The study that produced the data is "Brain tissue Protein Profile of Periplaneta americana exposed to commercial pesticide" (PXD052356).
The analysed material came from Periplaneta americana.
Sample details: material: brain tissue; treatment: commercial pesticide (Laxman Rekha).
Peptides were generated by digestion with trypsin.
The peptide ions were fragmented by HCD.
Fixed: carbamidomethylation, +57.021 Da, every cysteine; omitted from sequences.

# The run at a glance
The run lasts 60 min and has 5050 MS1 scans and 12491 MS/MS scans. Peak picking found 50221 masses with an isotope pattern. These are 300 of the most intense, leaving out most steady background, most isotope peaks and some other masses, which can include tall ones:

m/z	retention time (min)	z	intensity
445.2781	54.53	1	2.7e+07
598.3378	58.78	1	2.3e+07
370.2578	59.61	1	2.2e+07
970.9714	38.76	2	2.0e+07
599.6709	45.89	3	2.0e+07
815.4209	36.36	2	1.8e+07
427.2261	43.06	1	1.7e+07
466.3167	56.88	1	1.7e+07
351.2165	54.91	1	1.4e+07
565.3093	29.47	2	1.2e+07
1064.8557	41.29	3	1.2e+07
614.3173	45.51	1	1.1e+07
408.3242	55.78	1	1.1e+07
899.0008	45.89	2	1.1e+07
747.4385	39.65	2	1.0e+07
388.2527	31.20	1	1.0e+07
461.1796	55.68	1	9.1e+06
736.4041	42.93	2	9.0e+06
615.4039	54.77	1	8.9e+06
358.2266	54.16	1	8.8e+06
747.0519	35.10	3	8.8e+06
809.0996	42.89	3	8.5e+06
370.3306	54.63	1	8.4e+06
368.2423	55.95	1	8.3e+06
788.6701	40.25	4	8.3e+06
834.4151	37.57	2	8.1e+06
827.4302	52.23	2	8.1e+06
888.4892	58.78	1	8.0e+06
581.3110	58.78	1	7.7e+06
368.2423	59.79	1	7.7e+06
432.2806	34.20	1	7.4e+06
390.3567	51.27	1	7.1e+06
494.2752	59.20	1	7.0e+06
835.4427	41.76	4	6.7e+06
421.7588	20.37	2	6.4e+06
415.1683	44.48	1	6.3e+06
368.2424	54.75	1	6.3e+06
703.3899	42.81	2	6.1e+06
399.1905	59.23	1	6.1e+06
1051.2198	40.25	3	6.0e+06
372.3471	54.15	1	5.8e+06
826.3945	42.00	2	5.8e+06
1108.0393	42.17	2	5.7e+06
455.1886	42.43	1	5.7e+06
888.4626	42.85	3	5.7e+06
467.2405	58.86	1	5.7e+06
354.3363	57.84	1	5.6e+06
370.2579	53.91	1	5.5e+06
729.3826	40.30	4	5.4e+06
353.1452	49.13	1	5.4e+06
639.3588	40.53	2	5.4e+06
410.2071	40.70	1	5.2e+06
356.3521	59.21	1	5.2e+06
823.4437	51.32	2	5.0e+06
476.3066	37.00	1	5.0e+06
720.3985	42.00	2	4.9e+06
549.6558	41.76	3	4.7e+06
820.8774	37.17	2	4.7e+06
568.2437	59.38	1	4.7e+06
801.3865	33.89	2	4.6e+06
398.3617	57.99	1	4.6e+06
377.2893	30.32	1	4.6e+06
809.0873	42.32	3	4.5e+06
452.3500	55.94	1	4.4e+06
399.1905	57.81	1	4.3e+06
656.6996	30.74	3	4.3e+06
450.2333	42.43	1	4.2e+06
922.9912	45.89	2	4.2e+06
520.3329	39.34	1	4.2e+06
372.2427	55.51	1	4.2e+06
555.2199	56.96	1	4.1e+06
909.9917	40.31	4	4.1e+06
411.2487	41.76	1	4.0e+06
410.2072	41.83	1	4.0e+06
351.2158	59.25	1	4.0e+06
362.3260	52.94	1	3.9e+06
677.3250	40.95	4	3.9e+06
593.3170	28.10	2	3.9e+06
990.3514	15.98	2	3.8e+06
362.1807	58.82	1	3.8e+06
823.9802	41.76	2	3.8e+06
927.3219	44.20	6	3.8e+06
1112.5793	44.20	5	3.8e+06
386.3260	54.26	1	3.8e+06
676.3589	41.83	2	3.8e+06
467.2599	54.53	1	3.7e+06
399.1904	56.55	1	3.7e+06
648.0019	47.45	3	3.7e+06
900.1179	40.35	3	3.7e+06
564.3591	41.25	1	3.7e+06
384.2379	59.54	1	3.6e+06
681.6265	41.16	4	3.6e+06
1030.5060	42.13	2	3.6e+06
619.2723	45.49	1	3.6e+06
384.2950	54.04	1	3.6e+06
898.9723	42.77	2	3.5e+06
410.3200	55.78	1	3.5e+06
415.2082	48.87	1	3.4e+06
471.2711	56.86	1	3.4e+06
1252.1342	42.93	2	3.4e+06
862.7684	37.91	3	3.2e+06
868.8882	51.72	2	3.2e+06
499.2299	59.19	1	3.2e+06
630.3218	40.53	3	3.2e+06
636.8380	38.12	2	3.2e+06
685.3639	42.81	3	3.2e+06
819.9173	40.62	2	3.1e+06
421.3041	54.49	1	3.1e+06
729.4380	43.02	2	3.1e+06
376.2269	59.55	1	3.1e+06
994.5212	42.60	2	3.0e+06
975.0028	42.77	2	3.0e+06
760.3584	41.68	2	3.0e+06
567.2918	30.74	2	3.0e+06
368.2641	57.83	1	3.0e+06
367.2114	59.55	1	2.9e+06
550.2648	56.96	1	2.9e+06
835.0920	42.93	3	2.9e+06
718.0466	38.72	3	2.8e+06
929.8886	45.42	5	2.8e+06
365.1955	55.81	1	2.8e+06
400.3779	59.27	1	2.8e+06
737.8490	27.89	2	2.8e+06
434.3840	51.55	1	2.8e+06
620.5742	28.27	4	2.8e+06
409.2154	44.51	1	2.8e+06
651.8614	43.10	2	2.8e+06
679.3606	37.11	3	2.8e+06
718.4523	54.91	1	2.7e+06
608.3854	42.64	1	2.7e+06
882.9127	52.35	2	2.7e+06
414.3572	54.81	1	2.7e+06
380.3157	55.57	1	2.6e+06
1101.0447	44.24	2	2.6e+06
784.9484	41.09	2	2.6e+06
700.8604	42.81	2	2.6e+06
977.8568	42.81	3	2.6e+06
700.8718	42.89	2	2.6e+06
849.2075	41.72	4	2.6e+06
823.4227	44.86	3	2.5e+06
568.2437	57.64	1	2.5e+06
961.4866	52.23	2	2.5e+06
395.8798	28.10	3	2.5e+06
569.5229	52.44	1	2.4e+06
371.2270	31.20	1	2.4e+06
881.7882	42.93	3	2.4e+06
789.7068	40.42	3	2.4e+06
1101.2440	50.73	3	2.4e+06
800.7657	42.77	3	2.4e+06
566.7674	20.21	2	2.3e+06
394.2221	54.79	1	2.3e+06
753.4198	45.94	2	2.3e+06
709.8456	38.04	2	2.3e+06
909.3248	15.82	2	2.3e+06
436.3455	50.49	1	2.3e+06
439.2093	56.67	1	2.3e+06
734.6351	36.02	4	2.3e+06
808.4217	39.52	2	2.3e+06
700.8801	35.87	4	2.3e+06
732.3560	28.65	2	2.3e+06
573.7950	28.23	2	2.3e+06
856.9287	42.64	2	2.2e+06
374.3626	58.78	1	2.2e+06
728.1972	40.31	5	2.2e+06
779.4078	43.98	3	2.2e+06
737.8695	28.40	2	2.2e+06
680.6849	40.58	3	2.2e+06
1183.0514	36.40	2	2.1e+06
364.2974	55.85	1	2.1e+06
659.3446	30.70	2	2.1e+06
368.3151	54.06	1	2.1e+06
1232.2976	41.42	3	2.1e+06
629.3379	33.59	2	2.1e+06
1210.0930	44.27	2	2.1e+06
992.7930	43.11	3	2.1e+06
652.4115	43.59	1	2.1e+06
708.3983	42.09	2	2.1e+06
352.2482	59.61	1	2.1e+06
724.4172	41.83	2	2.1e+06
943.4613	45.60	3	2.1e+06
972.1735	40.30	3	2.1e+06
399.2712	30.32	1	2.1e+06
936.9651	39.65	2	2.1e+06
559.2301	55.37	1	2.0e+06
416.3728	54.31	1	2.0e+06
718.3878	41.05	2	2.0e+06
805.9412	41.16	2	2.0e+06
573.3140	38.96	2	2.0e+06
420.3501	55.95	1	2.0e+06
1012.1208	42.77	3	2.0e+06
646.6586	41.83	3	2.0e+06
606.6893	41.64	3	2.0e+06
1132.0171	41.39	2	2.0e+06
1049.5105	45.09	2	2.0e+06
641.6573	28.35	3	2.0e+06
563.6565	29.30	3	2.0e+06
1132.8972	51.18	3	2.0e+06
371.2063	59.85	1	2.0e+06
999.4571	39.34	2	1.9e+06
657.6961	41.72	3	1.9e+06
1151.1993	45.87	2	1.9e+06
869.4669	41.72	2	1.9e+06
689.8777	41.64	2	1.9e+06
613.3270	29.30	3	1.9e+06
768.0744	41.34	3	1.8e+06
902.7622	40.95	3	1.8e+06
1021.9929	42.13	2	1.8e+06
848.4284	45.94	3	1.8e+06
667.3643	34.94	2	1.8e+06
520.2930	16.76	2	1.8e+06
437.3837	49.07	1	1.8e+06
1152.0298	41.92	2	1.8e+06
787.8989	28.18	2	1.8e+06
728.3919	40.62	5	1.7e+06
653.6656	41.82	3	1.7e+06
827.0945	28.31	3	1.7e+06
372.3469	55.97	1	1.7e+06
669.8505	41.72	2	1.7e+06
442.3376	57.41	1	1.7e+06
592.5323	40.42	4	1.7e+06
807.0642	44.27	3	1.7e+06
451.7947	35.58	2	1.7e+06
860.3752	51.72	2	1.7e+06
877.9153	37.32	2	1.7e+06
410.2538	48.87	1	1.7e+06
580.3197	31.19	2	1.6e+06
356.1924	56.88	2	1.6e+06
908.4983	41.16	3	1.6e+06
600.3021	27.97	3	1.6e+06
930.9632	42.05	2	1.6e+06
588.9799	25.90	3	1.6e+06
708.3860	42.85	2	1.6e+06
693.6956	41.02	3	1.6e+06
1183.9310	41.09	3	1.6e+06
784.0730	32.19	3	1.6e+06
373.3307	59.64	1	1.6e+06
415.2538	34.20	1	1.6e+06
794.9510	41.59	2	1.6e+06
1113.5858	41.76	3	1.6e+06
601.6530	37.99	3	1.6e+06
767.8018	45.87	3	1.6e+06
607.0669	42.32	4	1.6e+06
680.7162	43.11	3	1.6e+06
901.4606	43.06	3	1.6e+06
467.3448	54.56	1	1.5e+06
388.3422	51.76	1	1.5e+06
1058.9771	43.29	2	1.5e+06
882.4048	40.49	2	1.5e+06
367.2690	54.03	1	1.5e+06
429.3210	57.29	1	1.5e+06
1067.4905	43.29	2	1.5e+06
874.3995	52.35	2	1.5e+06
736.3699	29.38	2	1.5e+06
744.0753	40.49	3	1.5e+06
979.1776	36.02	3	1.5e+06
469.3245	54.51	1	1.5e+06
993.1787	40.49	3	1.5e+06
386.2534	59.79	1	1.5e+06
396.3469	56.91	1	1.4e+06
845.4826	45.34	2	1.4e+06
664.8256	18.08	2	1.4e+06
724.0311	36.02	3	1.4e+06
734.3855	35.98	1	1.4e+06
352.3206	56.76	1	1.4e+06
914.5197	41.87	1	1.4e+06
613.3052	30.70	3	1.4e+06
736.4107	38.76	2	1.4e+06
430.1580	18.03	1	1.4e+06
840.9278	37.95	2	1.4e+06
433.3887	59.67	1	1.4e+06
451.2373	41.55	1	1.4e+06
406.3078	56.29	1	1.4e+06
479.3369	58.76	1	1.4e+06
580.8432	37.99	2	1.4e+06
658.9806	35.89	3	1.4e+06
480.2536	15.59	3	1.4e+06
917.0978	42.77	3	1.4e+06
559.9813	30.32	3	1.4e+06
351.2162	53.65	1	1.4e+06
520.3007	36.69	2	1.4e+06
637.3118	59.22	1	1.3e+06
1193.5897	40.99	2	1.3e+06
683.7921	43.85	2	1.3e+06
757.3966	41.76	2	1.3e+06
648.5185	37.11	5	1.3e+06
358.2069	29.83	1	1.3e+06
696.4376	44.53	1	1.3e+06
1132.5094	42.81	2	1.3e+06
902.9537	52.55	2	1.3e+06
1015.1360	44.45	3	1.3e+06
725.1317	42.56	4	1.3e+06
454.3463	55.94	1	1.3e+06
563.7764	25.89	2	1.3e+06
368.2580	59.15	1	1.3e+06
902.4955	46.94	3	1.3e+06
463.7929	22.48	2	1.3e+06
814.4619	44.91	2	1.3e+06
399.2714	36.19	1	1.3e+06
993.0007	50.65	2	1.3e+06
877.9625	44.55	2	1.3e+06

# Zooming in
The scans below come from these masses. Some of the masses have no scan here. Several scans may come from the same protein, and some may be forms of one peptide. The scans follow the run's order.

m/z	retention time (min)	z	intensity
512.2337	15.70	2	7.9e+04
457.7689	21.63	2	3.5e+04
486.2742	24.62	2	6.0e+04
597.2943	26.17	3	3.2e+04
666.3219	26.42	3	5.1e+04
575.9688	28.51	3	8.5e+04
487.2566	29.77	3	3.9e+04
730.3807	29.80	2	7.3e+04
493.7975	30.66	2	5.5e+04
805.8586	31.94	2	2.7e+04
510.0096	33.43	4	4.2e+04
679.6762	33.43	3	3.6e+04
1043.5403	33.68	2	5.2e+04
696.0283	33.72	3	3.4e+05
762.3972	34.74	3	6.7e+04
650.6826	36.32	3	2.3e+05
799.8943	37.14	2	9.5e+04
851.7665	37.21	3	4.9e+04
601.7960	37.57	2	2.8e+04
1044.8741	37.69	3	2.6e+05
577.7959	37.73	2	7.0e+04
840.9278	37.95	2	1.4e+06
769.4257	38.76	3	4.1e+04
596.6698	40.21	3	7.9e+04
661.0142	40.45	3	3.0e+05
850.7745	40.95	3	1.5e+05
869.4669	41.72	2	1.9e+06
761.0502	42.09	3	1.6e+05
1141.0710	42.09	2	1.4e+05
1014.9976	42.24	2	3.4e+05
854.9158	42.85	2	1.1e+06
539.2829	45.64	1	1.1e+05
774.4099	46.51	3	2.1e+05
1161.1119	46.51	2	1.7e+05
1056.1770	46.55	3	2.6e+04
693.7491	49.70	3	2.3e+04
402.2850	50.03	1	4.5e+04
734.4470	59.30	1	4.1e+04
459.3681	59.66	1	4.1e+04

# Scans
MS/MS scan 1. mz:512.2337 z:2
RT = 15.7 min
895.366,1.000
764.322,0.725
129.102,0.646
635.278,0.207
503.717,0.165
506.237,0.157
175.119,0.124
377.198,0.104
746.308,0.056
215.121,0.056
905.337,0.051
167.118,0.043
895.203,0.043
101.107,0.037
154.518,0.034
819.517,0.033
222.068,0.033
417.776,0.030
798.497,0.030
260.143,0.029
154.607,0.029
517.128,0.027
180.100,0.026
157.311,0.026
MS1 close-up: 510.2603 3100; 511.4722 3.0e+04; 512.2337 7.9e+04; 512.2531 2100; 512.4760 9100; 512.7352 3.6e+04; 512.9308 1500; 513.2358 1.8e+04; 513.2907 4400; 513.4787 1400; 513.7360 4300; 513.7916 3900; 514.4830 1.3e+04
Peak labels: 101.107 a1+ | 175.119 y1+ | 260.143 b2+ | 377.198 y3+ | 503.717 p-NH3++ | 506.237 y4+ | 635.278 y5+ | 746.308 y6-H2O+ | 764.322 y6+ | 895.366 y7+
Suggested sequence: KMEEEMAR
Estimated confidence: 0.99

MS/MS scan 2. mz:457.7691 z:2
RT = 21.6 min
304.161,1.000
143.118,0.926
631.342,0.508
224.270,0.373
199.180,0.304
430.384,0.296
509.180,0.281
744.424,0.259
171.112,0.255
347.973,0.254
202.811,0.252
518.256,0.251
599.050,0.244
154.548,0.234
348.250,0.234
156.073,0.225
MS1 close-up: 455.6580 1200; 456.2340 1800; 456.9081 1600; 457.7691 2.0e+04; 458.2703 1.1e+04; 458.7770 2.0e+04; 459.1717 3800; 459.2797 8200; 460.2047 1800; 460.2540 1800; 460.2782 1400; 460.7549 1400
Peak labels: 143.118 a2+ | 171.112 b2+ | 304.161 y2+ | 518.256 y4+ | 631.342 y5+ | 744.424 y6+
Suggested sequence: AVIIVDER
Estimated confidence: 0.90

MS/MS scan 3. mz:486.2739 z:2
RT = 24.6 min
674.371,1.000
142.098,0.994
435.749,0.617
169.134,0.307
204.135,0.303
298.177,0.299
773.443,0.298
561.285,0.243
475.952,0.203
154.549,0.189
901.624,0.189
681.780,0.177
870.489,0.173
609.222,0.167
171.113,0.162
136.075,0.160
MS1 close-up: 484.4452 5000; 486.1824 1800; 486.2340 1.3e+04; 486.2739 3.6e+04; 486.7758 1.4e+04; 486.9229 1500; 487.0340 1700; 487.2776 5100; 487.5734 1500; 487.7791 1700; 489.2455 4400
Peak labels: 171.113 a2+ | 204.135 y2+ | 298.177 b3+ | 435.749 y8++ | 561.285 y5+ | 674.371 y6+ | 773.443 y7+ | 870.489 y8+
Suggested sequence: TPVLEIDGK
Estimated confidence: 0.99

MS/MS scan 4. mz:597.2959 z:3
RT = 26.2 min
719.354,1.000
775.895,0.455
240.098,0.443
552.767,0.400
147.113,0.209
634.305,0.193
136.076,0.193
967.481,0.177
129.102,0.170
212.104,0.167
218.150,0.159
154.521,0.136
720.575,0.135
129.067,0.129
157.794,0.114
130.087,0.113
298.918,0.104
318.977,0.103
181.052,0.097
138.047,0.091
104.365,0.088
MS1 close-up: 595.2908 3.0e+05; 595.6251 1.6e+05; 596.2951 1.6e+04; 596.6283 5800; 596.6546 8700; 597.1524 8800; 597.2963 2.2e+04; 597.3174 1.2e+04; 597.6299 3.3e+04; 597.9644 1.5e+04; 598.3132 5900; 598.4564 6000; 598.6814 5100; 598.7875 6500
Peak labels: 129.102 y1-H2O+ | 130.087 y1-NH3+ | 136.076 imm Y | 147.113 y1+ | 212.104 a2+ | 218.150 y2+ | 240.098 b2+ | 552.767 y9++ | 634.305 y10++ | 719.354 y12++ | 775.895 y13++ | 967.481 y8+
Suggested sequence: [Gln->pyro-Glu]-QQIGLYHYDKDEVAK
Estimated confidence: 0.99

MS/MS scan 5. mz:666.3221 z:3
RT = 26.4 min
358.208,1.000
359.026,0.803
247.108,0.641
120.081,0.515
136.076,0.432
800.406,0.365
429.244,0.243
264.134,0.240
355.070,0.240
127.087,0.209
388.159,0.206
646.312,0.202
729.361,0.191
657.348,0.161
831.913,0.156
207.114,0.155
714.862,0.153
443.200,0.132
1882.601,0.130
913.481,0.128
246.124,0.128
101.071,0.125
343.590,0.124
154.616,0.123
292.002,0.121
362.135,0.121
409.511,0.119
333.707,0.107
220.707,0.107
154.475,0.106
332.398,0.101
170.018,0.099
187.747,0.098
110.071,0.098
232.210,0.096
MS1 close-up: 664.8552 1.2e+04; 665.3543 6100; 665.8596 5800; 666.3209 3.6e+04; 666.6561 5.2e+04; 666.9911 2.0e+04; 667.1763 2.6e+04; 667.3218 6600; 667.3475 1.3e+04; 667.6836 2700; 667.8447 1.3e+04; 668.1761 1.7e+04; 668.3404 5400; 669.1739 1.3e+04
Peak labels: none made
Suggested sequence: unknown

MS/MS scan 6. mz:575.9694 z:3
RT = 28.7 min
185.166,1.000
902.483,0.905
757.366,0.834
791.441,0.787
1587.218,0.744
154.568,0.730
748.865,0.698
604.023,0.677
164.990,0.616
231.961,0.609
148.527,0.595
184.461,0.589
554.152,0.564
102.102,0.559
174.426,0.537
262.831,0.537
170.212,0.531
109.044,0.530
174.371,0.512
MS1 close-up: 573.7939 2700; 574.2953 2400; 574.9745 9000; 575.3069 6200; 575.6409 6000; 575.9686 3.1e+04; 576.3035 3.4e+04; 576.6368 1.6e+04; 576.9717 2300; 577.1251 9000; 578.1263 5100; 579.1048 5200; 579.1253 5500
Peak labels: none made
Suggested sequence: unknown

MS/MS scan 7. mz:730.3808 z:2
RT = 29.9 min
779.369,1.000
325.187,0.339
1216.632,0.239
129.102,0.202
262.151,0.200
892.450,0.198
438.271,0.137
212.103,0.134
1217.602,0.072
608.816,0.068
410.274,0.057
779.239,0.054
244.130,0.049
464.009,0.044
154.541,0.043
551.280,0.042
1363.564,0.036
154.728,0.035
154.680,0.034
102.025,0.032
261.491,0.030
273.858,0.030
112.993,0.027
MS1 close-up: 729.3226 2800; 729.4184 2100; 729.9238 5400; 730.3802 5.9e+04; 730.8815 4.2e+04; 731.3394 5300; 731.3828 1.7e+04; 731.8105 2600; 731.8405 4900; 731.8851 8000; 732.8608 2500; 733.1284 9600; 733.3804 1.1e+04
Peak labels: 212.103 internal PN | 244.130 b2+ | 262.151 y2+ | 325.187 internal PNL | 438.271 internal PNLI | 551.280 b5-NH3+ | 608.816 y11++ | 779.369 y7+ | 892.450 y8+ | 1216.632 y11+
Suggested sequence: DKPNLIPSAFDSR
Estimated confidence: 0.90

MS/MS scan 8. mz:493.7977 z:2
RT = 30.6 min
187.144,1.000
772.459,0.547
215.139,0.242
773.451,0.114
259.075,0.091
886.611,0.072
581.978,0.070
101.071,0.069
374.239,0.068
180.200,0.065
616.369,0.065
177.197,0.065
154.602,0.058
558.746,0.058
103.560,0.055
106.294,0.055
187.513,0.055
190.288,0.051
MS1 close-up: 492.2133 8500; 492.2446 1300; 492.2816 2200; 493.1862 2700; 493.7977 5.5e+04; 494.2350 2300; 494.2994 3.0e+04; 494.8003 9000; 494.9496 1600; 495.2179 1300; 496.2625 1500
Peak labels: 187.144 a2+ | 215.139 b2+ | 374.239 y3+ | 616.369 y5+ | 772.459 y7+
Suggested sequence: TLGVELNLK
Estimated confidence: 0.60

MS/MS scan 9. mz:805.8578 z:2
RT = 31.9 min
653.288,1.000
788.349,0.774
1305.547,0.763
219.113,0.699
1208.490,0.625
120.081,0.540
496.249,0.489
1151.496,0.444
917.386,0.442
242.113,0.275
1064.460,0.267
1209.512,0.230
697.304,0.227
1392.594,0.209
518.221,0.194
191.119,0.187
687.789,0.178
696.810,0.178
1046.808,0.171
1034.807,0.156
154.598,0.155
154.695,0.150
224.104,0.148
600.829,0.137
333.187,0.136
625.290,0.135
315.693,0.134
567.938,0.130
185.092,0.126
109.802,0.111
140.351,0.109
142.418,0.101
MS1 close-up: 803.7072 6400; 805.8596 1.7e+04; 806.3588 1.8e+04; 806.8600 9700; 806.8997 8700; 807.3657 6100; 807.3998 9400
Peak labels: 120.081 imm F | 185.092 internal SP | 191.119 a2+ | 219.113 b2+ | 242.113 internal SPG | 333.187 y3+ | 496.249 y4+ | 518.221 internal PGSFE | 625.290 y5+ | 653.288 y11++ | 687.789 y12-H2O++ | 696.810 y12++ | 788.349 y6+ | 917.386 y7+ | 1064.460 y8+ | 1151.496 y9+ | 1392.594 y12+
Suggested sequence: FASPGSFEYEYGTR
Estimated confidence: 0.99

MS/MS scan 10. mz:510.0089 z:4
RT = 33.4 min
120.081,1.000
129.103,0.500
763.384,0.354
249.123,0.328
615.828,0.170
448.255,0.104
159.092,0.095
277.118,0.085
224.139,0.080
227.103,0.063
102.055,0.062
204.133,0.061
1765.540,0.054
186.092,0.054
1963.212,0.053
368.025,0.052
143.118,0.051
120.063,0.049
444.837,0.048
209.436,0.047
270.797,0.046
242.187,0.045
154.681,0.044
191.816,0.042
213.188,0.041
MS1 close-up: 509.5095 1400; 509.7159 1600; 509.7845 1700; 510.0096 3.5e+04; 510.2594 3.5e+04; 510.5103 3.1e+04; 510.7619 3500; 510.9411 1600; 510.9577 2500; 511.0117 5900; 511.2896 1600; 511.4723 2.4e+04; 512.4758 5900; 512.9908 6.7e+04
Peak labels: 102.055 imm E | 120.081 imm F | 129.103 y1-H2O+ | 159.092 imm W | 204.133 y2+ | 227.103 internal PE | 242.187 internal LK | 249.123 a2+ | 277.118 b2+ | 448.255 y4+ | 615.828 y11++ | 763.384 y7+
Suggested sequence: FESEKWPELKPSMPFGK
Estimated confidence: 0.90

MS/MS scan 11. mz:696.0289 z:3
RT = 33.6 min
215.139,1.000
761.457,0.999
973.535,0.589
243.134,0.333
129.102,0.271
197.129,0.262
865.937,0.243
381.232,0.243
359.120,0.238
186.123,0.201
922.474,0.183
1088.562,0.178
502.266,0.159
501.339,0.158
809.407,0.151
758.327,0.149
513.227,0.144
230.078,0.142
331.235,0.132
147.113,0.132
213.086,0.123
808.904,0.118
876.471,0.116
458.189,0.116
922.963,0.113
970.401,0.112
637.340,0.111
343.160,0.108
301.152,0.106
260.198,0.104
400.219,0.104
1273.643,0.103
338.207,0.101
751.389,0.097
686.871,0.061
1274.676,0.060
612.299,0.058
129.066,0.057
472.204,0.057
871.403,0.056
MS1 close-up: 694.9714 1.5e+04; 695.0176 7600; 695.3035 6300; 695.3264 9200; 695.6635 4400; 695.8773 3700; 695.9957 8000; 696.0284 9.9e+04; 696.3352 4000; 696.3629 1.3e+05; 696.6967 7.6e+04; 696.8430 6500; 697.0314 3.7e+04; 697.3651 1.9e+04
Peak labels: 129.102 y1-H2O+ | 147.113 y1+ | 186.123 internal GK | 213.086 internal DP | 215.139 a2+ | 230.078 internal ND | 243.134 b2+ | 260.198 y2+ | 301.152 internal GKD | 331.235 y3+ | 338.207 b3-H2O+ | 343.160 internal IND | 359.120 internal NDE | 381.232 y7++ | 400.219 internal VGKD | 458.189 internal NDEV | 472.204 internal INDE | 501.339 y5+ | 502.266 internal PYGLA | 637.340 y12++ | 686.871 y13++ | 751.389 y14++ | 761.457 y7+ | 808.904 y15++ | 809.407 y15++ 13C | 865.937 y16++ | 876.471 y8+ | 922.474 y17++ | 973.535 y9+ | 1088.562 y10+
Suggested sequence: EIINDEVGKDPDPYGLAIK
Estimated confidence: 0.99

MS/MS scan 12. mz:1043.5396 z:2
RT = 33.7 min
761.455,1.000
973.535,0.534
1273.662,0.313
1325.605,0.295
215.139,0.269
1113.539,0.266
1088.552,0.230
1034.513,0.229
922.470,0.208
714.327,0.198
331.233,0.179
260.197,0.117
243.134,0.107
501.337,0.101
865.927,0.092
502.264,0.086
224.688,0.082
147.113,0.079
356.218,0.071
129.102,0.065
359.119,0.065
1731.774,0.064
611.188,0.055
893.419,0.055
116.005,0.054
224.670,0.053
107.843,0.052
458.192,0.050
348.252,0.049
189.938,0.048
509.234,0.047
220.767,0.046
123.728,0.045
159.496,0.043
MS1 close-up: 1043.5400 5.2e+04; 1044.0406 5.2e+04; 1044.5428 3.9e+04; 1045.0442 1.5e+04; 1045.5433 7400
The same neutral mass as scan 11, in a different charge state and at about the same time. Recurring here: scan 11's y2+, y3+, y5+, y7+, y9+, y10+, y16++ and y17++.
Peak labels: 129.102 y1-H2O+ | 147.113 y1+ | 215.139 a2+ | 243.134 b2+ | 260.197 y2+ | 331.233 y3+ | 356.218 b3+ | 359.119 internal NDE | 501.337 y5+ | 502.264 internal PYGLA | 714.327 b6+ | 761.455 y7+ | 865.927 y16++ | 922.470 y17++ | 973.535 y9+ | 1034.513 p-H2O++ | 1088.552 y10+ | 1113.539 b10+ | 1273.662 y12+ | 1325.605 b12+
Suggested sequence: EIINDEVGKDPDPYGLAIK
Estimated confidence: 0.99

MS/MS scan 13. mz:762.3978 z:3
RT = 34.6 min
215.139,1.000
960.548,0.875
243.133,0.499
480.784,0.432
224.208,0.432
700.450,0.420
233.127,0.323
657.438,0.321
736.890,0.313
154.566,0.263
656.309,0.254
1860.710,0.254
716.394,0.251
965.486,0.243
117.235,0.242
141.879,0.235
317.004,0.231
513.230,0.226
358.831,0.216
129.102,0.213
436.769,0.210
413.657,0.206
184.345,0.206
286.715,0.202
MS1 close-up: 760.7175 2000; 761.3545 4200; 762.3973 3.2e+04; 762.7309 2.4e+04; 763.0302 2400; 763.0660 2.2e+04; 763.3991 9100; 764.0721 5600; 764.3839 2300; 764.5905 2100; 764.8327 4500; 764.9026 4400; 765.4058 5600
Peak labels: 215.139 a2+ | 243.133 b2+ | 480.784 y8++ | 700.450 y6+ | 736.890 y13++ | 960.548 y8+ | 965.486 y17++
Suggested sequence: EIINDEVGKDPDPYGLAIK[Carbamyl]R
Estimated confidence: 0.35

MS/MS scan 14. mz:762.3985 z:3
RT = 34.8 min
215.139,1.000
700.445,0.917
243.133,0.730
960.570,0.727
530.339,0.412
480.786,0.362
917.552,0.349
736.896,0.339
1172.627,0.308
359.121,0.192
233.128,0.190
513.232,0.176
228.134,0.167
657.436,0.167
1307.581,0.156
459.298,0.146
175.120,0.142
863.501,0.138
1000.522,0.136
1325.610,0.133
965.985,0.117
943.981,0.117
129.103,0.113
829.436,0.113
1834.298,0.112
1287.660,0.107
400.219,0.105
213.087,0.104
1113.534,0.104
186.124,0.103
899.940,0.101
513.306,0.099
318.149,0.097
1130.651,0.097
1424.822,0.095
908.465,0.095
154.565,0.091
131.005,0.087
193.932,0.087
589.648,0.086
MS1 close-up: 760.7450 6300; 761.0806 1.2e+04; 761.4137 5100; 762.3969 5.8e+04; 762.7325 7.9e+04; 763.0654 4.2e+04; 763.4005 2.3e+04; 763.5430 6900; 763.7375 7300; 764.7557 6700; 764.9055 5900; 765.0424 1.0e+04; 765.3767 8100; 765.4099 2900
Compared with scan 11, this peptide measures about 199.11 Da heavier. Shared peaks include that scan's b2+. Shifted by that mass, divided by the ion's charge: that scan's y2+ to 459.298 (y3+ here), y3+ to 530.339 (y4+ here), y5+ to 700.445 (y6+ here), y7+ to 960.570 (y8+ here), y7++ to 480.786 (y8++ here).
Peak labels: 175.120 y1+ | 186.124 internal GK | 213.087 internal DP | 215.139 a2+ | 228.134 internal IN | 243.133 b2+ | 359.121 internal NDE | 400.219 internal VGKD | 459.298 y3+ | 480.786 y8++ | 513.306 y4-NH3+ | 530.339 y4+ | 700.445 y6+ | 736.896 y13++ | 863.501 y7+ | 899.940 y16-NH3++ | 908.465 y16++ | 960.570 y8+ | 1113.534 b10+ | 1172.627 y10+ | 1287.660 y11+ | 1325.610 b12+
Suggested sequence: EIINDEVGKDPDPYGLAIK[Carbamyl]R
Estimated confidence: 0.90

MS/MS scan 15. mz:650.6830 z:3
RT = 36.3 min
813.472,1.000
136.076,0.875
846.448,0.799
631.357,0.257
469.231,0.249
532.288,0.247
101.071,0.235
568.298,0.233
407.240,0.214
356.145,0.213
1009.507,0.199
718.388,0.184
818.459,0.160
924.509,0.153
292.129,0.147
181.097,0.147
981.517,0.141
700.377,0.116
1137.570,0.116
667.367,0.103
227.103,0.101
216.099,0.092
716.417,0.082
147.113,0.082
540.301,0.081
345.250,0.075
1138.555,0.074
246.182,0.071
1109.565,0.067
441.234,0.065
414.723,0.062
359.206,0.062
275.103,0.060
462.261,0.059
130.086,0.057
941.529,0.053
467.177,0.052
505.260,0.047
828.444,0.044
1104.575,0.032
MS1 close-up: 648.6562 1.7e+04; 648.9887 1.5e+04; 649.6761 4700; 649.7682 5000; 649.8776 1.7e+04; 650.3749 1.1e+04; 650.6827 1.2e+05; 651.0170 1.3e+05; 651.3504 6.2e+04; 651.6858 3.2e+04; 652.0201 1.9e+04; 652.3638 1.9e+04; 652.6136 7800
Peak labels: 101.071 imm Q | 130.086 y1-NH3+ | 136.076 imm Y | 147.113 y1+ | 216.099 internal SQ | 227.103 internal PE | 246.182 y2+ | 292.129 internal QY | 345.250 y3+ | 356.145 internal PEE | 407.240 y7++ | 414.723 b7-H2O++ | 462.261 y8-H2O++ | 469.231 internal PEEI | 505.260 b8++ | 532.288 b4+ | 568.298 internal PEEIV | 631.357 b5+ | 667.367 internal PEEIVV | 700.377 b6-H2O+ | 716.417 y6+ | 718.388 b6+ | 813.472 y7+ | 828.444 b7-H2O+ | 846.448 b7+ | 924.509 y8-NH3+ | 941.529 y8+ | 981.517 a8+ | 1009.507 b8+ | 1137.570 b9+
Suggested sequence: LRFDVSQYQPEEIVVK
Estimated confidence: 0.99

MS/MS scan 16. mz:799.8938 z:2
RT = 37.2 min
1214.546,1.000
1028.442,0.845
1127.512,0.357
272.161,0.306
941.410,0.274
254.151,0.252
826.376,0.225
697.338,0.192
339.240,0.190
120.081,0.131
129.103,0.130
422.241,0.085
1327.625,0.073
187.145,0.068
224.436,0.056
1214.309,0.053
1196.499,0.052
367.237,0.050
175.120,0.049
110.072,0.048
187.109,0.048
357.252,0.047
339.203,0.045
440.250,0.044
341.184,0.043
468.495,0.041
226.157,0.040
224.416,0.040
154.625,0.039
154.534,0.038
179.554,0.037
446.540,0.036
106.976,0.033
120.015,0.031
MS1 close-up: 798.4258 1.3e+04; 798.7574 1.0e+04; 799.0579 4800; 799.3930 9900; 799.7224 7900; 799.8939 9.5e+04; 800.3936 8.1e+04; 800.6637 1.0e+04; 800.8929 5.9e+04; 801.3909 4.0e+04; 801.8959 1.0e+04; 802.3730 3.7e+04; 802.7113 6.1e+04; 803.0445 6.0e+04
Peak labels: 120.081 imm F | 175.120 y1+ | 187.109 internal SV | 254.151 b3-H2O+ | 272.161 b3+ | 367.237 b4-H2O+ | 697.338 y5+ | 826.376 y6+ | 941.410 y7+ | 1028.442 y8+ | 1127.512 y9+ | 1214.546 y10+ | 1327.625 y11+
Suggested sequence: LGTISVSDENFNFR
Estimated confidence: 0.99

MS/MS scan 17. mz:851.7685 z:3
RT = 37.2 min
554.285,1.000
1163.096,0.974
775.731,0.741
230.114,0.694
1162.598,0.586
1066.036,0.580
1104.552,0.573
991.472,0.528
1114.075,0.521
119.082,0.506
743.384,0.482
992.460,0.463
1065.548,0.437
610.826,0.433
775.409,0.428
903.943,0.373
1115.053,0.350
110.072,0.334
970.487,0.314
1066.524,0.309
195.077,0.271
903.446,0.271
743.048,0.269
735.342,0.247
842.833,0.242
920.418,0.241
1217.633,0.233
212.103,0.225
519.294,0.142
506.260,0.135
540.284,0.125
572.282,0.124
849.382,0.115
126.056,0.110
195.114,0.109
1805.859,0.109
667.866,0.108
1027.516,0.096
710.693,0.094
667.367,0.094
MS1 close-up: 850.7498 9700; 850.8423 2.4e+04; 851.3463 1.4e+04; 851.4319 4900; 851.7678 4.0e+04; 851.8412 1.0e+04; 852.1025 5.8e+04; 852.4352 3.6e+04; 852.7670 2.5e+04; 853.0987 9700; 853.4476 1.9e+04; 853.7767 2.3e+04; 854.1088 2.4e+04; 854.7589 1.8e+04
Peak labels: 110.072 imm H | 212.103 b2-H2O+ | 230.114 b2+ | 519.294 internal PPPNL | 572.282 y4+ | 735.342 y5+ | 743.048 y20+++ | 743.384 y20+++ 13C | 849.382 y6+ | 903.446 y16++ | 903.943 y16++ 13C | 920.418 y7+ | 991.472 y8+ | 1065.548 y19++ | 1104.552 y9+ | 1114.075 y20++ | 1162.598 y21++ | 1163.096 y21++ 13C | 1217.633 y10+
Suggested sequence: TQPPPNLPEGPAHILAANYYYAR
Estimated confidence: 0.99

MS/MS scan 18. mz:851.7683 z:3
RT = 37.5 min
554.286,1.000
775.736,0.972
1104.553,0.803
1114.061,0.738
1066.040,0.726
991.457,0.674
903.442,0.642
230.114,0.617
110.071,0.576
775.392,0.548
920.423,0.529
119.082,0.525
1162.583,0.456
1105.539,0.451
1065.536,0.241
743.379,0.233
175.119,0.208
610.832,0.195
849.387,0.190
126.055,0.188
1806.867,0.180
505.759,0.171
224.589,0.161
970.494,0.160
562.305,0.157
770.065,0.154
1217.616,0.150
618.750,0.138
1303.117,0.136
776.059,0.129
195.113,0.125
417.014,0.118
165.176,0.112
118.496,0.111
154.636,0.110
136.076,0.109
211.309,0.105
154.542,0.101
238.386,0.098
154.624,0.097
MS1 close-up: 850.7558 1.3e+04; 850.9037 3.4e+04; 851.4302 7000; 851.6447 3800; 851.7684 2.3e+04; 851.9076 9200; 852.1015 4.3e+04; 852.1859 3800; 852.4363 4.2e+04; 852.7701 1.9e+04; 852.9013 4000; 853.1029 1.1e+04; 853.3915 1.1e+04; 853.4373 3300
Same precursor as scan 17 and at about the same time. Recurring here: that scan's y7+, y8+, y9+, y10+, y16++, y19++, y20++ and y21++.
Peak labels: 110.071 imm H | 136.076 imm Y | 175.119 y1+ | 195.113 internal PP | 230.114 b2+ | 775.392 y21+++ | 849.387 y6+ | 903.442 y16++ | 920.423 y7+ | 991.457 y8+ | 1065.536 y19++ | 1104.553 y9+ | 1105.539 y20-NH3++ | 1114.061 y20++ | 1162.583 y21++ | 1217.616 y10+
Suggested sequence: TQPPPNLPEGPAHILAANYYYAR
Estimated confidence: 0.90

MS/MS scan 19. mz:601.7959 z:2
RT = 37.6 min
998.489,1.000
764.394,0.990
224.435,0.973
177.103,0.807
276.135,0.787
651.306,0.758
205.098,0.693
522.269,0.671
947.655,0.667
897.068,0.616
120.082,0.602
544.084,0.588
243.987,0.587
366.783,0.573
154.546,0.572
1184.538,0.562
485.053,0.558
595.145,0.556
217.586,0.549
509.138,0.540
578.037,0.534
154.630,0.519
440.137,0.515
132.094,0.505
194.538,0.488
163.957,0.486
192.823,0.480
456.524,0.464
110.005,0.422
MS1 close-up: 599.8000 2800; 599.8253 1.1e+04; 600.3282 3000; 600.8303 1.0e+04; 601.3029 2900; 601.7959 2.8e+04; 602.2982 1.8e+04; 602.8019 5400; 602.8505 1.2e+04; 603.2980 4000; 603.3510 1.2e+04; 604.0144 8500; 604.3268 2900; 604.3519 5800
Peak labels: 120.082 imm F | 177.103 a2+ | 205.098 b2+ | 276.135 b3+ | 522.269 y4+ | 651.306 y5+ | 764.394 y6+ | 998.489 y8+
Suggested sequence: GFAYIEFAER
Estimated confidence: 0.99

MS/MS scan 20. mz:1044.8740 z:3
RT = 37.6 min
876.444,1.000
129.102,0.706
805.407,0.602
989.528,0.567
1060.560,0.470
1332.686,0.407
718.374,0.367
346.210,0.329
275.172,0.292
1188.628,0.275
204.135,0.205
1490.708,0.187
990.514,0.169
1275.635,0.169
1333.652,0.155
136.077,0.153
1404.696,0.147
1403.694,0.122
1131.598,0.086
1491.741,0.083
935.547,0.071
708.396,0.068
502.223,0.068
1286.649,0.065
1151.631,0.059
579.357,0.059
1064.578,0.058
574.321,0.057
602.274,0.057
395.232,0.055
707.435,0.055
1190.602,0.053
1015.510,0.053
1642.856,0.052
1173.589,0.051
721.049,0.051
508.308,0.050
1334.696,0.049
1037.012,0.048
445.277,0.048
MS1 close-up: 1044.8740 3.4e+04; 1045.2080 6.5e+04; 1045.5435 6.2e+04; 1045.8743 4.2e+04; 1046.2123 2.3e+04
Peak labels: 129.102 y1-H2O+ | 136.077 imm Y | 204.135 y2+ | 275.172 y3+ | 346.210 y4+ | 395.232 internal PPSI | 445.277 y5+ | 574.321 y6+ | 718.374 y8+ | 805.407 y9+ | 876.444 y10+ | 935.547 b9+ | 989.528 y11+ | 1037.012 b22++ | 1060.560 y12+ | 1064.578 b10+ | 1131.598 y13+ | 1151.631 b11+ | 1188.628 y14+ | 1275.635 y15+ | 1332.686 y16+ | 1403.694 y17+ | 1404.696 y17+ 13C | 1642.856 b16+
Suggested sequence: EVKPPSILAESGYTGISAGSGAAIASGSEVAAGK
Estimated confidence: 0.99

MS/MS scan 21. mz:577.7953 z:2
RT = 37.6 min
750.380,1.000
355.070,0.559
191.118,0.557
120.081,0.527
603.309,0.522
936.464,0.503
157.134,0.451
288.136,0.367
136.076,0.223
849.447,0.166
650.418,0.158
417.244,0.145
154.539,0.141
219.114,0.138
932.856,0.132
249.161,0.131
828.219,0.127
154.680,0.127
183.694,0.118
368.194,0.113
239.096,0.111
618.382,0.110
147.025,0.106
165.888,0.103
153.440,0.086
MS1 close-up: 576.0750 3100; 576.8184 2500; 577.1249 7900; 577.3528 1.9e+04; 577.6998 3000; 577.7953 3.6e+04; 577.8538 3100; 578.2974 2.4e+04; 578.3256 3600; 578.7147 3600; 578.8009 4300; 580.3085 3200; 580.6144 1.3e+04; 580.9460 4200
Peak labels: 120.081 imm F | 191.118 a2+ | 219.114 b2+ | 288.136 b3-H2O+ | 417.244 y3+ | 603.309 y5+ | 750.380 y6+ | 849.447 y7+ | 936.464 y8+
Suggested sequence: AFSVFGEIER
Estimated confidence: 0.99

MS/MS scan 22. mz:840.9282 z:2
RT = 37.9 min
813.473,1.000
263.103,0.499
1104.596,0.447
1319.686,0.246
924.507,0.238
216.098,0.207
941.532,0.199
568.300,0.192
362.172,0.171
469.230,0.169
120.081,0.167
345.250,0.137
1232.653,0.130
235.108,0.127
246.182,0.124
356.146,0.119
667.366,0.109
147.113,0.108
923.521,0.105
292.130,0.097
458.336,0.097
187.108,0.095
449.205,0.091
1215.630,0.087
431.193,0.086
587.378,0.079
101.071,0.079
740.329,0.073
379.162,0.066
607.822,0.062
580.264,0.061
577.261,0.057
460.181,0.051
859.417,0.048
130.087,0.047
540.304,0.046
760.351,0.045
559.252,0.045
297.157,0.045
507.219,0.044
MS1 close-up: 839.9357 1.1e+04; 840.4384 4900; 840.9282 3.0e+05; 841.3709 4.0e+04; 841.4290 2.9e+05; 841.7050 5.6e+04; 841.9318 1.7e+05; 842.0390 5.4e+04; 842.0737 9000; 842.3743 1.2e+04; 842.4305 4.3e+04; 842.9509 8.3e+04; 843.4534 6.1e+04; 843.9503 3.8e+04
Against scan 15, the neutral mass is about 269.19 Da lighter. Shared peaks include that scan's y1+, y2+, y3+, y7+ and y8+. Shifted by that mass: that scan's b4+ to 263.103 (b2+ here), b5+ to 362.172 (b3+ here), b6+ to 449.205 (b4+ here), b7+ to 577.261 (b5+ here), b8+ to 740.329 (b6+ here).
Peak labels: 101.071 imm Q | 120.081 imm F | 130.087 y1-NH3+ | 147.113 y1+ | 187.108 internal VS | 216.098 internal SQ | 235.108 a2+ | 246.182 y2+ | 263.103 b2+ | 292.130 internal QY | 345.250 y3+ | 356.146 internal PEE | 362.172 b3+ | 379.162 internal SQY | 431.193 b4-H2O+ | 449.205 b4+ | 458.336 y4+ | 469.230 internal PEEI | 507.219 internal SQYQ | 559.252 b5-H2O+ | 568.300 internal PEEIV | 577.261 b5+ | 587.378 y5+ | 607.822 y10-H2O++ | 667.366 internal PEEIVV | 740.329 b6+ | 813.473 y7+ | 923.521 y8-H2O+ | 924.507 y8-NH3+ | 941.532 y8+ | 1104.596 y9+ | 1215.630 y10-NH3+ | 1232.653 y10+ | 1319.686 y11+
Suggested sequence: FDVSQYQPEEIVVK
Estimated confidence: 0.99

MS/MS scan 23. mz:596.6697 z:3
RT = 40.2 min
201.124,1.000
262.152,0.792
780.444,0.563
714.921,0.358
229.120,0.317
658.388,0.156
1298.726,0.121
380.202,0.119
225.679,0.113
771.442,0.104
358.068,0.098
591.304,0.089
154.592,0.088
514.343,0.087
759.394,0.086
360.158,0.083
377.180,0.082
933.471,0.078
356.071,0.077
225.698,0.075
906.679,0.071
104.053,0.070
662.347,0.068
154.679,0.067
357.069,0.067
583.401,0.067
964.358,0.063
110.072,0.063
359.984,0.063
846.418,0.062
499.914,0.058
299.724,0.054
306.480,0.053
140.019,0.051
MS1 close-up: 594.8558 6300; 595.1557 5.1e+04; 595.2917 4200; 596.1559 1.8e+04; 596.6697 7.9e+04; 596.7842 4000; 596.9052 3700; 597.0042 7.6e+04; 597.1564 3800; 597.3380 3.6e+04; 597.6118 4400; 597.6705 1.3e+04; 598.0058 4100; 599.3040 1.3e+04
Peak labels: none made
Suggested sequence: unknown

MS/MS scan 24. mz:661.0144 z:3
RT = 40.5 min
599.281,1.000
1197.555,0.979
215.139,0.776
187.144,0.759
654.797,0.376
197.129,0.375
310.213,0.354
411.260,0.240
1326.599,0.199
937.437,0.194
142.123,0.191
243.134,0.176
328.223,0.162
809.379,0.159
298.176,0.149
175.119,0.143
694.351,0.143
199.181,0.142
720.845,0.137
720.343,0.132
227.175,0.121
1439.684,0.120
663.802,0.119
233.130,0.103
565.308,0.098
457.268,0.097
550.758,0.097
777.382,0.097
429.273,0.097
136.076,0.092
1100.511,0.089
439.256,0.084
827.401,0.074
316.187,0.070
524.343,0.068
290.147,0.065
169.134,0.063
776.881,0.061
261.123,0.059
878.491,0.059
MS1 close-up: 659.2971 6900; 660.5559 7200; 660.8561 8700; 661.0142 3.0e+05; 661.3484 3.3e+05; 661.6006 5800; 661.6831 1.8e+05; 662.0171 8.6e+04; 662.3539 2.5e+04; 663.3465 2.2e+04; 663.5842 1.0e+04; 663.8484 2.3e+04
Peak labels: 136.076 imm Y | 175.119 y1+ | 187.144 a2+ | 197.129 b2-H2O+ | 199.181 internal IL-CO | 215.139 b2+ | 227.175 internal IL | 233.130 internal PY-CO | 243.134 internal LE | 261.123 internal PY | 290.147 y2+ | 298.176 internal TLT-H2O | 310.213 b3-H2O+ | 316.187 internal TLT | 328.223 b3+ | 411.260 b4-H2O+ | 429.273 b4+ | 457.268 internal TILE | 524.343 b5-H2O+ | 550.758 y8++ | 565.308 y4+ | 599.281 y9++ | 654.797 y10-H2O++ | 663.802 y10++ | 694.351 y5+ | 720.343 y11++ | 720.845 y11++ 13C | 776.881 y12++ | 777.382 y12++ 13C | 809.379 y6+ | 937.437 y7+ | 1100.511 y8+ | 1197.555 y9+ | 1326.599 y10+ | 1439.684 y11+
Suggested sequence: ITLTILEPYQDEFKDR
Estimated confidence: 0.99

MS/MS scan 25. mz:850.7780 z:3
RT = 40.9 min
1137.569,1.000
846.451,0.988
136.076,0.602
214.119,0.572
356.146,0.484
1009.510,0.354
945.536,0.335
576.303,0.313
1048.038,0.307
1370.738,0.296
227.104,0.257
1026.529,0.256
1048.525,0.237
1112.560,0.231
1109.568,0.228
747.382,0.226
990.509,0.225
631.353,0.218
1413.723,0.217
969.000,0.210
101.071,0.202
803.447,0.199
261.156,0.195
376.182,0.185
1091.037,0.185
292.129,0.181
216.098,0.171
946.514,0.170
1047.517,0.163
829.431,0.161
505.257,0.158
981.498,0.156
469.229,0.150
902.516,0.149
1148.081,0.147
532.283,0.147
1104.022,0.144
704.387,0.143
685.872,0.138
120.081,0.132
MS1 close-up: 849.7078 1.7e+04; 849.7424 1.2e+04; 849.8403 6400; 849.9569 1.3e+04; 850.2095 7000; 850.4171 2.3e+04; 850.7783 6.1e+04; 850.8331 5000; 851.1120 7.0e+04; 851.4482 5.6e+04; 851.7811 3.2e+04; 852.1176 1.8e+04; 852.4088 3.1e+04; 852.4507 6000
Peak labels: none made
Suggested sequence: unknown

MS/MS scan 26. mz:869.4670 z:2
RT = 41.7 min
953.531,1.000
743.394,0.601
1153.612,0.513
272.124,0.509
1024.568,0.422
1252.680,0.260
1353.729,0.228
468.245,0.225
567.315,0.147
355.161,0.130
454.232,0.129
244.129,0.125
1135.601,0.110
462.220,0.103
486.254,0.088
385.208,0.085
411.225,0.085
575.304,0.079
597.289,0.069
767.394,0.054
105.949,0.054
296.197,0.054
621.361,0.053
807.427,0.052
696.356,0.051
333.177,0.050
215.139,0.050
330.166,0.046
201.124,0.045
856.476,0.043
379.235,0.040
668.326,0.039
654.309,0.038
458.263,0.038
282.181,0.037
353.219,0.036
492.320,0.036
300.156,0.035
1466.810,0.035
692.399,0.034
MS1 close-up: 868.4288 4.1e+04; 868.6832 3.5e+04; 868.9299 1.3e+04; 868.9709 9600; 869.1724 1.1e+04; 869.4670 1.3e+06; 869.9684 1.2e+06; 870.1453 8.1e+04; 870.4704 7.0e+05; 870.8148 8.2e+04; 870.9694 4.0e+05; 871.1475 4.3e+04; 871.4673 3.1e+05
Peak labels: 201.124 internal TV | 215.139 internal LT | 244.129 a3+ | 272.124 b3+ | 282.181 internal APL | 300.156 internal VEA | 330.166 internal TVE | 333.177 y3+ | 379.235 internal APLP | 385.208 b4+ | 411.225 internal EAPL | 458.263 a5+ | 462.220 y4+ | 468.245 b5-H2O+ | 486.254 b5+ | 492.320 internal PLPAI | 567.315 b6-H2O+ | 575.304 y5+ | 597.289 internal PAIEGE | 621.361 internal PLPAIE | 696.356 b7-H2O+ | 743.394 y7+ | 767.394 b8-H2O+ | 856.476 y8+ | 953.531 y9+ | 1024.568 y10+ | 1135.601 y11-H2O+ | 1153.612 y11+ | 1252.680 y12+ | 1353.729 y13+ | 1466.810 y14+
Suggested sequence: DGVLTVEAPLPAIEGEK
Estimated confidence: 0.99

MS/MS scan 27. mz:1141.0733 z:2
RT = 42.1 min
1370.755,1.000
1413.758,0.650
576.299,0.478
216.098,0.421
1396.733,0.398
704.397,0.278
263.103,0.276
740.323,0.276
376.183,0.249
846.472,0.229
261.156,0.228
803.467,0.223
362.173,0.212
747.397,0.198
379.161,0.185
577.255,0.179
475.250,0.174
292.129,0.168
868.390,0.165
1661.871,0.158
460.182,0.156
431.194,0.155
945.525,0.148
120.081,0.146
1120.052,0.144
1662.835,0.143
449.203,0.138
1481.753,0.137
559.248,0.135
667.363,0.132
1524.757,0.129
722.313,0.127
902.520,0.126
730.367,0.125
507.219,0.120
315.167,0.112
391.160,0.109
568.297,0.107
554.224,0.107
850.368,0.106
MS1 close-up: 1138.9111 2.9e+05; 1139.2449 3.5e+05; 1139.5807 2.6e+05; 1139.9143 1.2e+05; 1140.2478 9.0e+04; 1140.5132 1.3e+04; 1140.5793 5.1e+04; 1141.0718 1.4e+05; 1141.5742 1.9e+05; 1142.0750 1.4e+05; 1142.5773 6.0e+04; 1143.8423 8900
Relative to scan 22, the neutral mass is about 600.29 Da heavier. Shared peaks include that scan's b2+, b3+, b4+, b5+ and b6+. Shifted by that mass: scan 22's y1+ to 747.397 (y6+ here), y2+ to 846.472 (y7+ here), y3+ to 945.525 (y8+ here), y7+ to 1413.758 (y12+ here).
Peak labels: 120.081 imm F | 216.098 internal SQ | 261.156 y2+ | 263.103 b2+ | 292.129 internal QY | 315.167 internal VSQ | 362.173 b3+ | 376.183 y3+ | 379.161 internal SQY | 431.194 b4-H2O+ | 449.203 b4+ | 475.250 y4+ | 507.219 internal SQYQ | 559.248 b5-H2O+ | 568.297 internal PEEIV | 576.299 y5+ | 577.255 b5+ | 667.363 internal PEEIVV | 722.313 b6-H2O+ | 730.367 y6-NH3+ | 740.323 b6+ | 747.397 y6+ | 846.472 y7+ | 850.368 b7-H2O+ | 868.390 b7+ | 945.525 y8+ | 1396.733 y12-NH3+ | 1413.758 y12+
Suggested sequence: FDVSQYQPEEIVVK[Carbamyl]TVDNK
Estimated confidence: 0.90

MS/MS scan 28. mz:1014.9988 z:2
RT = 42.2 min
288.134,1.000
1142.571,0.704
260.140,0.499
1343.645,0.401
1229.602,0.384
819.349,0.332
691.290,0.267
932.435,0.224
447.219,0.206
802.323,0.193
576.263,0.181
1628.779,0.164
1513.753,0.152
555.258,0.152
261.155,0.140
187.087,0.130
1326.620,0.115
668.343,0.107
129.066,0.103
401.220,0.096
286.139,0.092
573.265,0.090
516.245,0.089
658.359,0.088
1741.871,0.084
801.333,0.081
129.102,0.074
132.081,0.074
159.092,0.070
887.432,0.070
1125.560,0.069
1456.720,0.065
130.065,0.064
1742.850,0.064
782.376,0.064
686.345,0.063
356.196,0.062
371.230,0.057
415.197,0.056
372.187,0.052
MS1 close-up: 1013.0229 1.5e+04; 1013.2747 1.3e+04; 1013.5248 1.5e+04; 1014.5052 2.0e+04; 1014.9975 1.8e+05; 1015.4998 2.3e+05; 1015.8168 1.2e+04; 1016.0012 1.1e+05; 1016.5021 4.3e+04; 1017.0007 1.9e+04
Peak labels: 129.102 y1-H2O+ | 159.092 imm W | 260.140 a2+ | 261.155 y2+ | 286.139 internal LDG | 288.134 b2+ | 372.187 y3-H2O+ | 401.220 b3+ | 415.197 internal WLD | 447.219 y4+ | 516.245 b4+ | 555.258 b5-H2O+ | 573.265 b5+ | 576.263 y5+ | 658.359 a6+ | 668.343 b6-H2O+ | 686.345 b6+ | 691.290 y6+ | 782.376 b7-H2O+ | 801.333 y7-H2O+ | 802.323 y7-NH3+ | 819.349 y7+ | 887.432 b8+ | 932.435 y8+ | 1142.571 y10+ | 1229.602 y11+ | 1326.620 y12-NH3+ | 1343.645 y12+ | 1456.720 y13+ | 1513.753 y14+ | 1628.779 y15+ | 1741.871 y16+
Suggested sequence: TWLDGLNSPLIQDEGENK
Estimated confidence: 0.99

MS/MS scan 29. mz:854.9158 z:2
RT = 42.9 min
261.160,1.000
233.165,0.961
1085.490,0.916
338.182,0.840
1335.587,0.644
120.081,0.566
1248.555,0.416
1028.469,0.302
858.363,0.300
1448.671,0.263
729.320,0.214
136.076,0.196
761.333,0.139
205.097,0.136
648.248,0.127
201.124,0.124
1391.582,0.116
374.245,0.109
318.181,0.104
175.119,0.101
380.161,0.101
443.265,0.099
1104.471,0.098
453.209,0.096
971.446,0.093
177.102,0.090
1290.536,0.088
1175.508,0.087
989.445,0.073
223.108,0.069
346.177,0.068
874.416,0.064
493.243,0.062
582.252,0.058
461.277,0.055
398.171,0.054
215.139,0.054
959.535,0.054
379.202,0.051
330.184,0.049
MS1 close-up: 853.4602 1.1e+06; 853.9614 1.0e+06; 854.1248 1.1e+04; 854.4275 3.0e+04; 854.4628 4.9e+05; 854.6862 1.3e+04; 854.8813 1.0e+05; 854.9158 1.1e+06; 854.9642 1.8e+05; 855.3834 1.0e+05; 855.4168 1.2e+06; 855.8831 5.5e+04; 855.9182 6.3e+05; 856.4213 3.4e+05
Peak labels: 120.081 imm F | 136.076 imm Y | 175.119 y1+ | 201.124 internal LS | 233.165 a2+ | 261.160 b2+ | 338.182 y2+ | 374.245 b3+ | 443.265 b4-H2O+ | 453.209 y3+ | 461.277 b4+ | 582.252 y4+ | 729.320 y5+ | 858.363 y6+ | 971.446 y7+ | 1028.469 y8+ | 1085.490 y9+ | 1248.555 y10+ | 1335.587 y11+ | 1448.671 y12+
Suggested sequence: FLLSYGGIEFEDYR
Estimated confidence: 0.99

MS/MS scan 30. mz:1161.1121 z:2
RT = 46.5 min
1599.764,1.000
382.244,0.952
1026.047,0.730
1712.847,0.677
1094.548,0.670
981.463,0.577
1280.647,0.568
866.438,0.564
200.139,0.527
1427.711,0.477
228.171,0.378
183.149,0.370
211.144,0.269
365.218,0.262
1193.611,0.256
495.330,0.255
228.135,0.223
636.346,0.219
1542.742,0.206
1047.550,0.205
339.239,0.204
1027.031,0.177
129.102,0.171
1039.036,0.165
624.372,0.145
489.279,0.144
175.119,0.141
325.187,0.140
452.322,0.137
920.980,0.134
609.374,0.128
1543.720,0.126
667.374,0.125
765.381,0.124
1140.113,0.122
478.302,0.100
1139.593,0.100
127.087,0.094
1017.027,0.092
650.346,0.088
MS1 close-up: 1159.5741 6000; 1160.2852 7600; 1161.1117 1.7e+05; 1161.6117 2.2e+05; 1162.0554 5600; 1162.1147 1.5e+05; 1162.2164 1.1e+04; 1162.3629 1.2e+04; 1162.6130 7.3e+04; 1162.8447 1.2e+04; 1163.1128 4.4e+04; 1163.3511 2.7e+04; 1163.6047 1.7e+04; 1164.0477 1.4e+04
Peak labels: 175.119 y1+ | 183.149 internal IP-CO | 200.139 a2+ | 211.144 internal IP | 228.135 b2+ | 325.187 b3+ | 382.244 internal PIK[Carbamyl] | 489.279 y4+ | 495.330 internal IPIK[Carbamyl] | 609.374 b5+ | 636.346 y5+ | 667.374 internal PIK[Carbamyl]LGD | 765.381 y6+ | 866.438 y7+ | 981.463 y8+ | 1039.036 y18-NH3++ | 1047.550 y18++ | 1094.548 y9+ | 1193.611 y10+ | 1280.647 y11+ | 1427.711 y12+ | 1542.742 y13+ | 1599.764 y14+ | 1712.847 y15+
Suggested sequence: NIPIK[Carbamyl]LGDFSVIDTEFSNIR
Estimated confidence: 0.90

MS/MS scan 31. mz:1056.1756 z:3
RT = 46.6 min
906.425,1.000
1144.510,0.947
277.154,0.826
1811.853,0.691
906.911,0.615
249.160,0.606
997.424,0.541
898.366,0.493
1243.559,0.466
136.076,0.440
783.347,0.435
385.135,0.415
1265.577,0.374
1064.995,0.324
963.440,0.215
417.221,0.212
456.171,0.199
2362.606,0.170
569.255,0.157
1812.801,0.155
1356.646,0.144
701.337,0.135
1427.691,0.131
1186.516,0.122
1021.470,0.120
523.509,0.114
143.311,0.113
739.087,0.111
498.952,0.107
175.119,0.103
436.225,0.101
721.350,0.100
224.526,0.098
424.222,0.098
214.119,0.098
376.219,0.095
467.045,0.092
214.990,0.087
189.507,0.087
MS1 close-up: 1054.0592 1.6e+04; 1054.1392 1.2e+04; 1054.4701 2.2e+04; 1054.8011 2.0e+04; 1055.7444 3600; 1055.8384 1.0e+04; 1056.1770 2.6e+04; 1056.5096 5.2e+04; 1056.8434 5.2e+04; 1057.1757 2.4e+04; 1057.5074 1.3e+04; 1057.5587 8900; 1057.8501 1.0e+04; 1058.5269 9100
Peak labels: 136.076 imm Y | 175.119 y1+ | 214.119 internal VN | 249.160 a2+ | 277.154 b2+ | 376.219 b3+ | 385.135 internal PDGD | 417.221 y3+ | 456.171 internal PDGDA | 569.255 internal PDGDAL | 783.347 y6+ | 898.366 y7+ | 906.425 y16++ | 997.424 y8+ | 1021.470 b9-NH3+ | 1064.995 y19++ | 1144.510 y9+ | 1243.559 y10+ | 1265.577 y23++ | 1356.646 y11+ | 1427.691 y12+ | 1811.853 y16+
Suggested sequence: YLVNFGTGWGFLPDGDALVFVDNHDNQR
Estimated confidence: 0.90

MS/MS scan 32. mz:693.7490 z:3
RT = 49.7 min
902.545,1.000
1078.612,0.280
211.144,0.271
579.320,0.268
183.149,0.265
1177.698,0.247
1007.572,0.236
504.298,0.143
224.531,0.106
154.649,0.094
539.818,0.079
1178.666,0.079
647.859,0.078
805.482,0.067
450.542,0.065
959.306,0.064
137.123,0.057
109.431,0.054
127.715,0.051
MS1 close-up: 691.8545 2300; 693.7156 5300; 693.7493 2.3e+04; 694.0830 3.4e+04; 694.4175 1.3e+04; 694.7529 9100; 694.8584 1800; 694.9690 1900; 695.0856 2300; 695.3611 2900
Peak labels: 183.149 internal PI-CO | 211.144 internal PI | 504.298 b9++ | 539.818 b10++ | 579.320 y5+ | 805.482 y7+ | 902.545 y8+ | 1007.572 b9+ | 1078.612 b10+ | 1177.698 b11+
Suggested sequence: IDLRPILGEAVPILGSFLR
Estimated confidence: 0.90

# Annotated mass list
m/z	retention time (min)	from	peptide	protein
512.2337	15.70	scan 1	KMEEEMAR	Per a 16 allergen (A0A481SQK2)
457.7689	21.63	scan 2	AVIIVDER	RRM domain-containing protein (A0ABQ8T4Q6)
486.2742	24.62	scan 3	TPVLEIDGK	glutathione transferase (A0A2P0XJ18)
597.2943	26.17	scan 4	[Gln->pyro-Glu]-QQIGLYHYDKDEVAK	glutathione transferase (A0A2P0XJ18)
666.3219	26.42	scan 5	no label	-
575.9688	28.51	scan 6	no label	-
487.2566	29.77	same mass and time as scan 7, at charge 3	DKPNLIPSAFDSR	proteasome endopeptidase complex (A0ABQ8S4Z2)
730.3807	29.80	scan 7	DKPNLIPSAFDSR	proteasome endopeptidase complex (A0ABQ8S4Z2)
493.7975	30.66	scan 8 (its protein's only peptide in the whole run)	TLGVELNLK (uncertain)	Uncharacterized protein (A0ABQ8SI43), if the peptide is right (rests on one peptide)
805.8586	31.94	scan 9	FASPGSFEYEYGTR	RRM domain-containing protein (A0ABQ8T4Q6)
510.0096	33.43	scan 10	FESEKWPELKPSMPFGK	glutathione transferase (A0A2P0XJ18)
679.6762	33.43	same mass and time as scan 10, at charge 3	FESEKWPELKPSMPFGK	glutathione transferase (A0A2P0XJ18)
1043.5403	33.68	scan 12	EIINDEVGKDPDPYGLAIK	proteasome endopeptidase complex (A0ABQ8S4Z2)
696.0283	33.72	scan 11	EIINDEVGKDPDPYGLAIK	proteasome endopeptidase complex (A0ABQ8S4Z2)
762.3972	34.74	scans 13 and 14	EIINDEVGKDPDPYGLAIK[Carbamyl]R	proteasome endopeptidase complex (A0ABQ8S4Z2)
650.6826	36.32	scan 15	LRFDVSQYQPEEIVVK	Per a 16 allergen (A0A481SQK2)
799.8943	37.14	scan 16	LGTISVSDENFNFR	SEA domain-containing protein (A0ABQ8TCW4)
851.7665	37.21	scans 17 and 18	TQPPPNLPEGPAHILAANYYYAR	NADH dehydrogenase [ubiquinone] 1 alpha subcomplex subunit 7 (A0ABQ8SDM2)
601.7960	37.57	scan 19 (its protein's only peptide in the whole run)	GFAYIEFAER	PABPN1 (rests on one peptide)
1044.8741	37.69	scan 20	EVKPPSILAESGYTGISAGSGAAIASGSEVAAGK	NADH dehydrogenase [ubiquinone] 1 alpha subcomplex subunit 7 (A0ABQ8SDM2)
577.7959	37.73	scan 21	AFSVFGEIER	RRM domain-containing protein (A0ABQ8T4Q6)
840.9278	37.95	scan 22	FDVSQYQPEEIVVK	Per a 16 allergen (A0A481SQK2)
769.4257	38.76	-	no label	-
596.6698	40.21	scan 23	no label	-
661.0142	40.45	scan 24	ITLTILEPYQDEFKDR	SEA domain-containing protein (A0ABQ8TCW4)
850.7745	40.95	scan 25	no label	-
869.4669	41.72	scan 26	DGVLTVEAPLPAIEGEK	Per a 16 allergen (A0A481SQK2)
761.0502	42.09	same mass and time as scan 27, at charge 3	FDVSQYQPEEIVVK[Carbamyl]TVDNK	Per a 16 allergen (A0A481SQK2)
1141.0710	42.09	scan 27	FDVSQYQPEEIVVK[Carbamyl]TVDNK	Per a 16 allergen (A0A481SQK2)
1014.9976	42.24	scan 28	TWLDGLNSPLIQDEGENK	Per a 16 allergen (A0A481SQK2)
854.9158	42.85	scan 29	FLLSYGGIEFEDYR	glutathione transferase (A0A2P0XJ18)
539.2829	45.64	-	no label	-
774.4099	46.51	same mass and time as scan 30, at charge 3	NIPIK[Carbamyl]LGDFSVIDTEFSNIR	Per a 16 allergen (A0A481SQK2)
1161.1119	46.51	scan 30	NIPIK[Carbamyl]LGDFSVIDTEFSNIR	Per a 16 allergen (A0A481SQK2)
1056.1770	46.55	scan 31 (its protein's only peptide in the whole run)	YLVNFGTGWGFLPDGDALVFVDNHDNQR	Alpha-amylase (A0ABQ8SJU8) (rests on one peptide)
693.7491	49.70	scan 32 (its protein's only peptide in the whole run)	IDLRPILGEAVPILGSFLR	CAND1 (rests on one peptide)
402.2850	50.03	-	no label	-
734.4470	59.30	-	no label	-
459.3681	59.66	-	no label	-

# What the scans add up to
- Scans 1, 15, 22, 26, 27, 28 and 30: 7 peptides of Per a 16 allergen (A0A481SQK2). These scans cover residues 9-28, 37-44, 84-101, 105-125 and 167-183 of its 190 residues.
- Scans 2, 9 and 21: 3 peptides of RRM domain-containing protein (ANN_11334, A0ABQ8T4Q6). These scans cover residues 124-141 and 215-228 of its 478 residues.
- Scans 3, 4, 10 and 29: 4 peptides of glutathione transferase (ANN_03740, A0A2P0XJ18). These scans cover residues 21-60 and 101-115 of its 205 residues.
- Scans 7, 11, 12 and 14: 3 peptides of proteasome endopeptidase complex (ANN_25958, A0ABQ8S4Z2). These scans cover residues 255-274 and 280-292 of its 332 residues. Scan 13 may belong here too.
- Scans 16 and 24: 2 peptides of SEA domain-containing protein (ANN_05397, A0ABQ8TCW4). These scans cover residues 333-348 and 422-435 of its 482 residues.
- Scans 17, 18 and 20: 2 peptides of NADH dehydrogenase [ubiquinone] 1 alpha subcomplex subunit 7 (ANN_20676, A0ABQ8SDM2). These scans cover residues 33-55 and 60-93 of its 105 residues.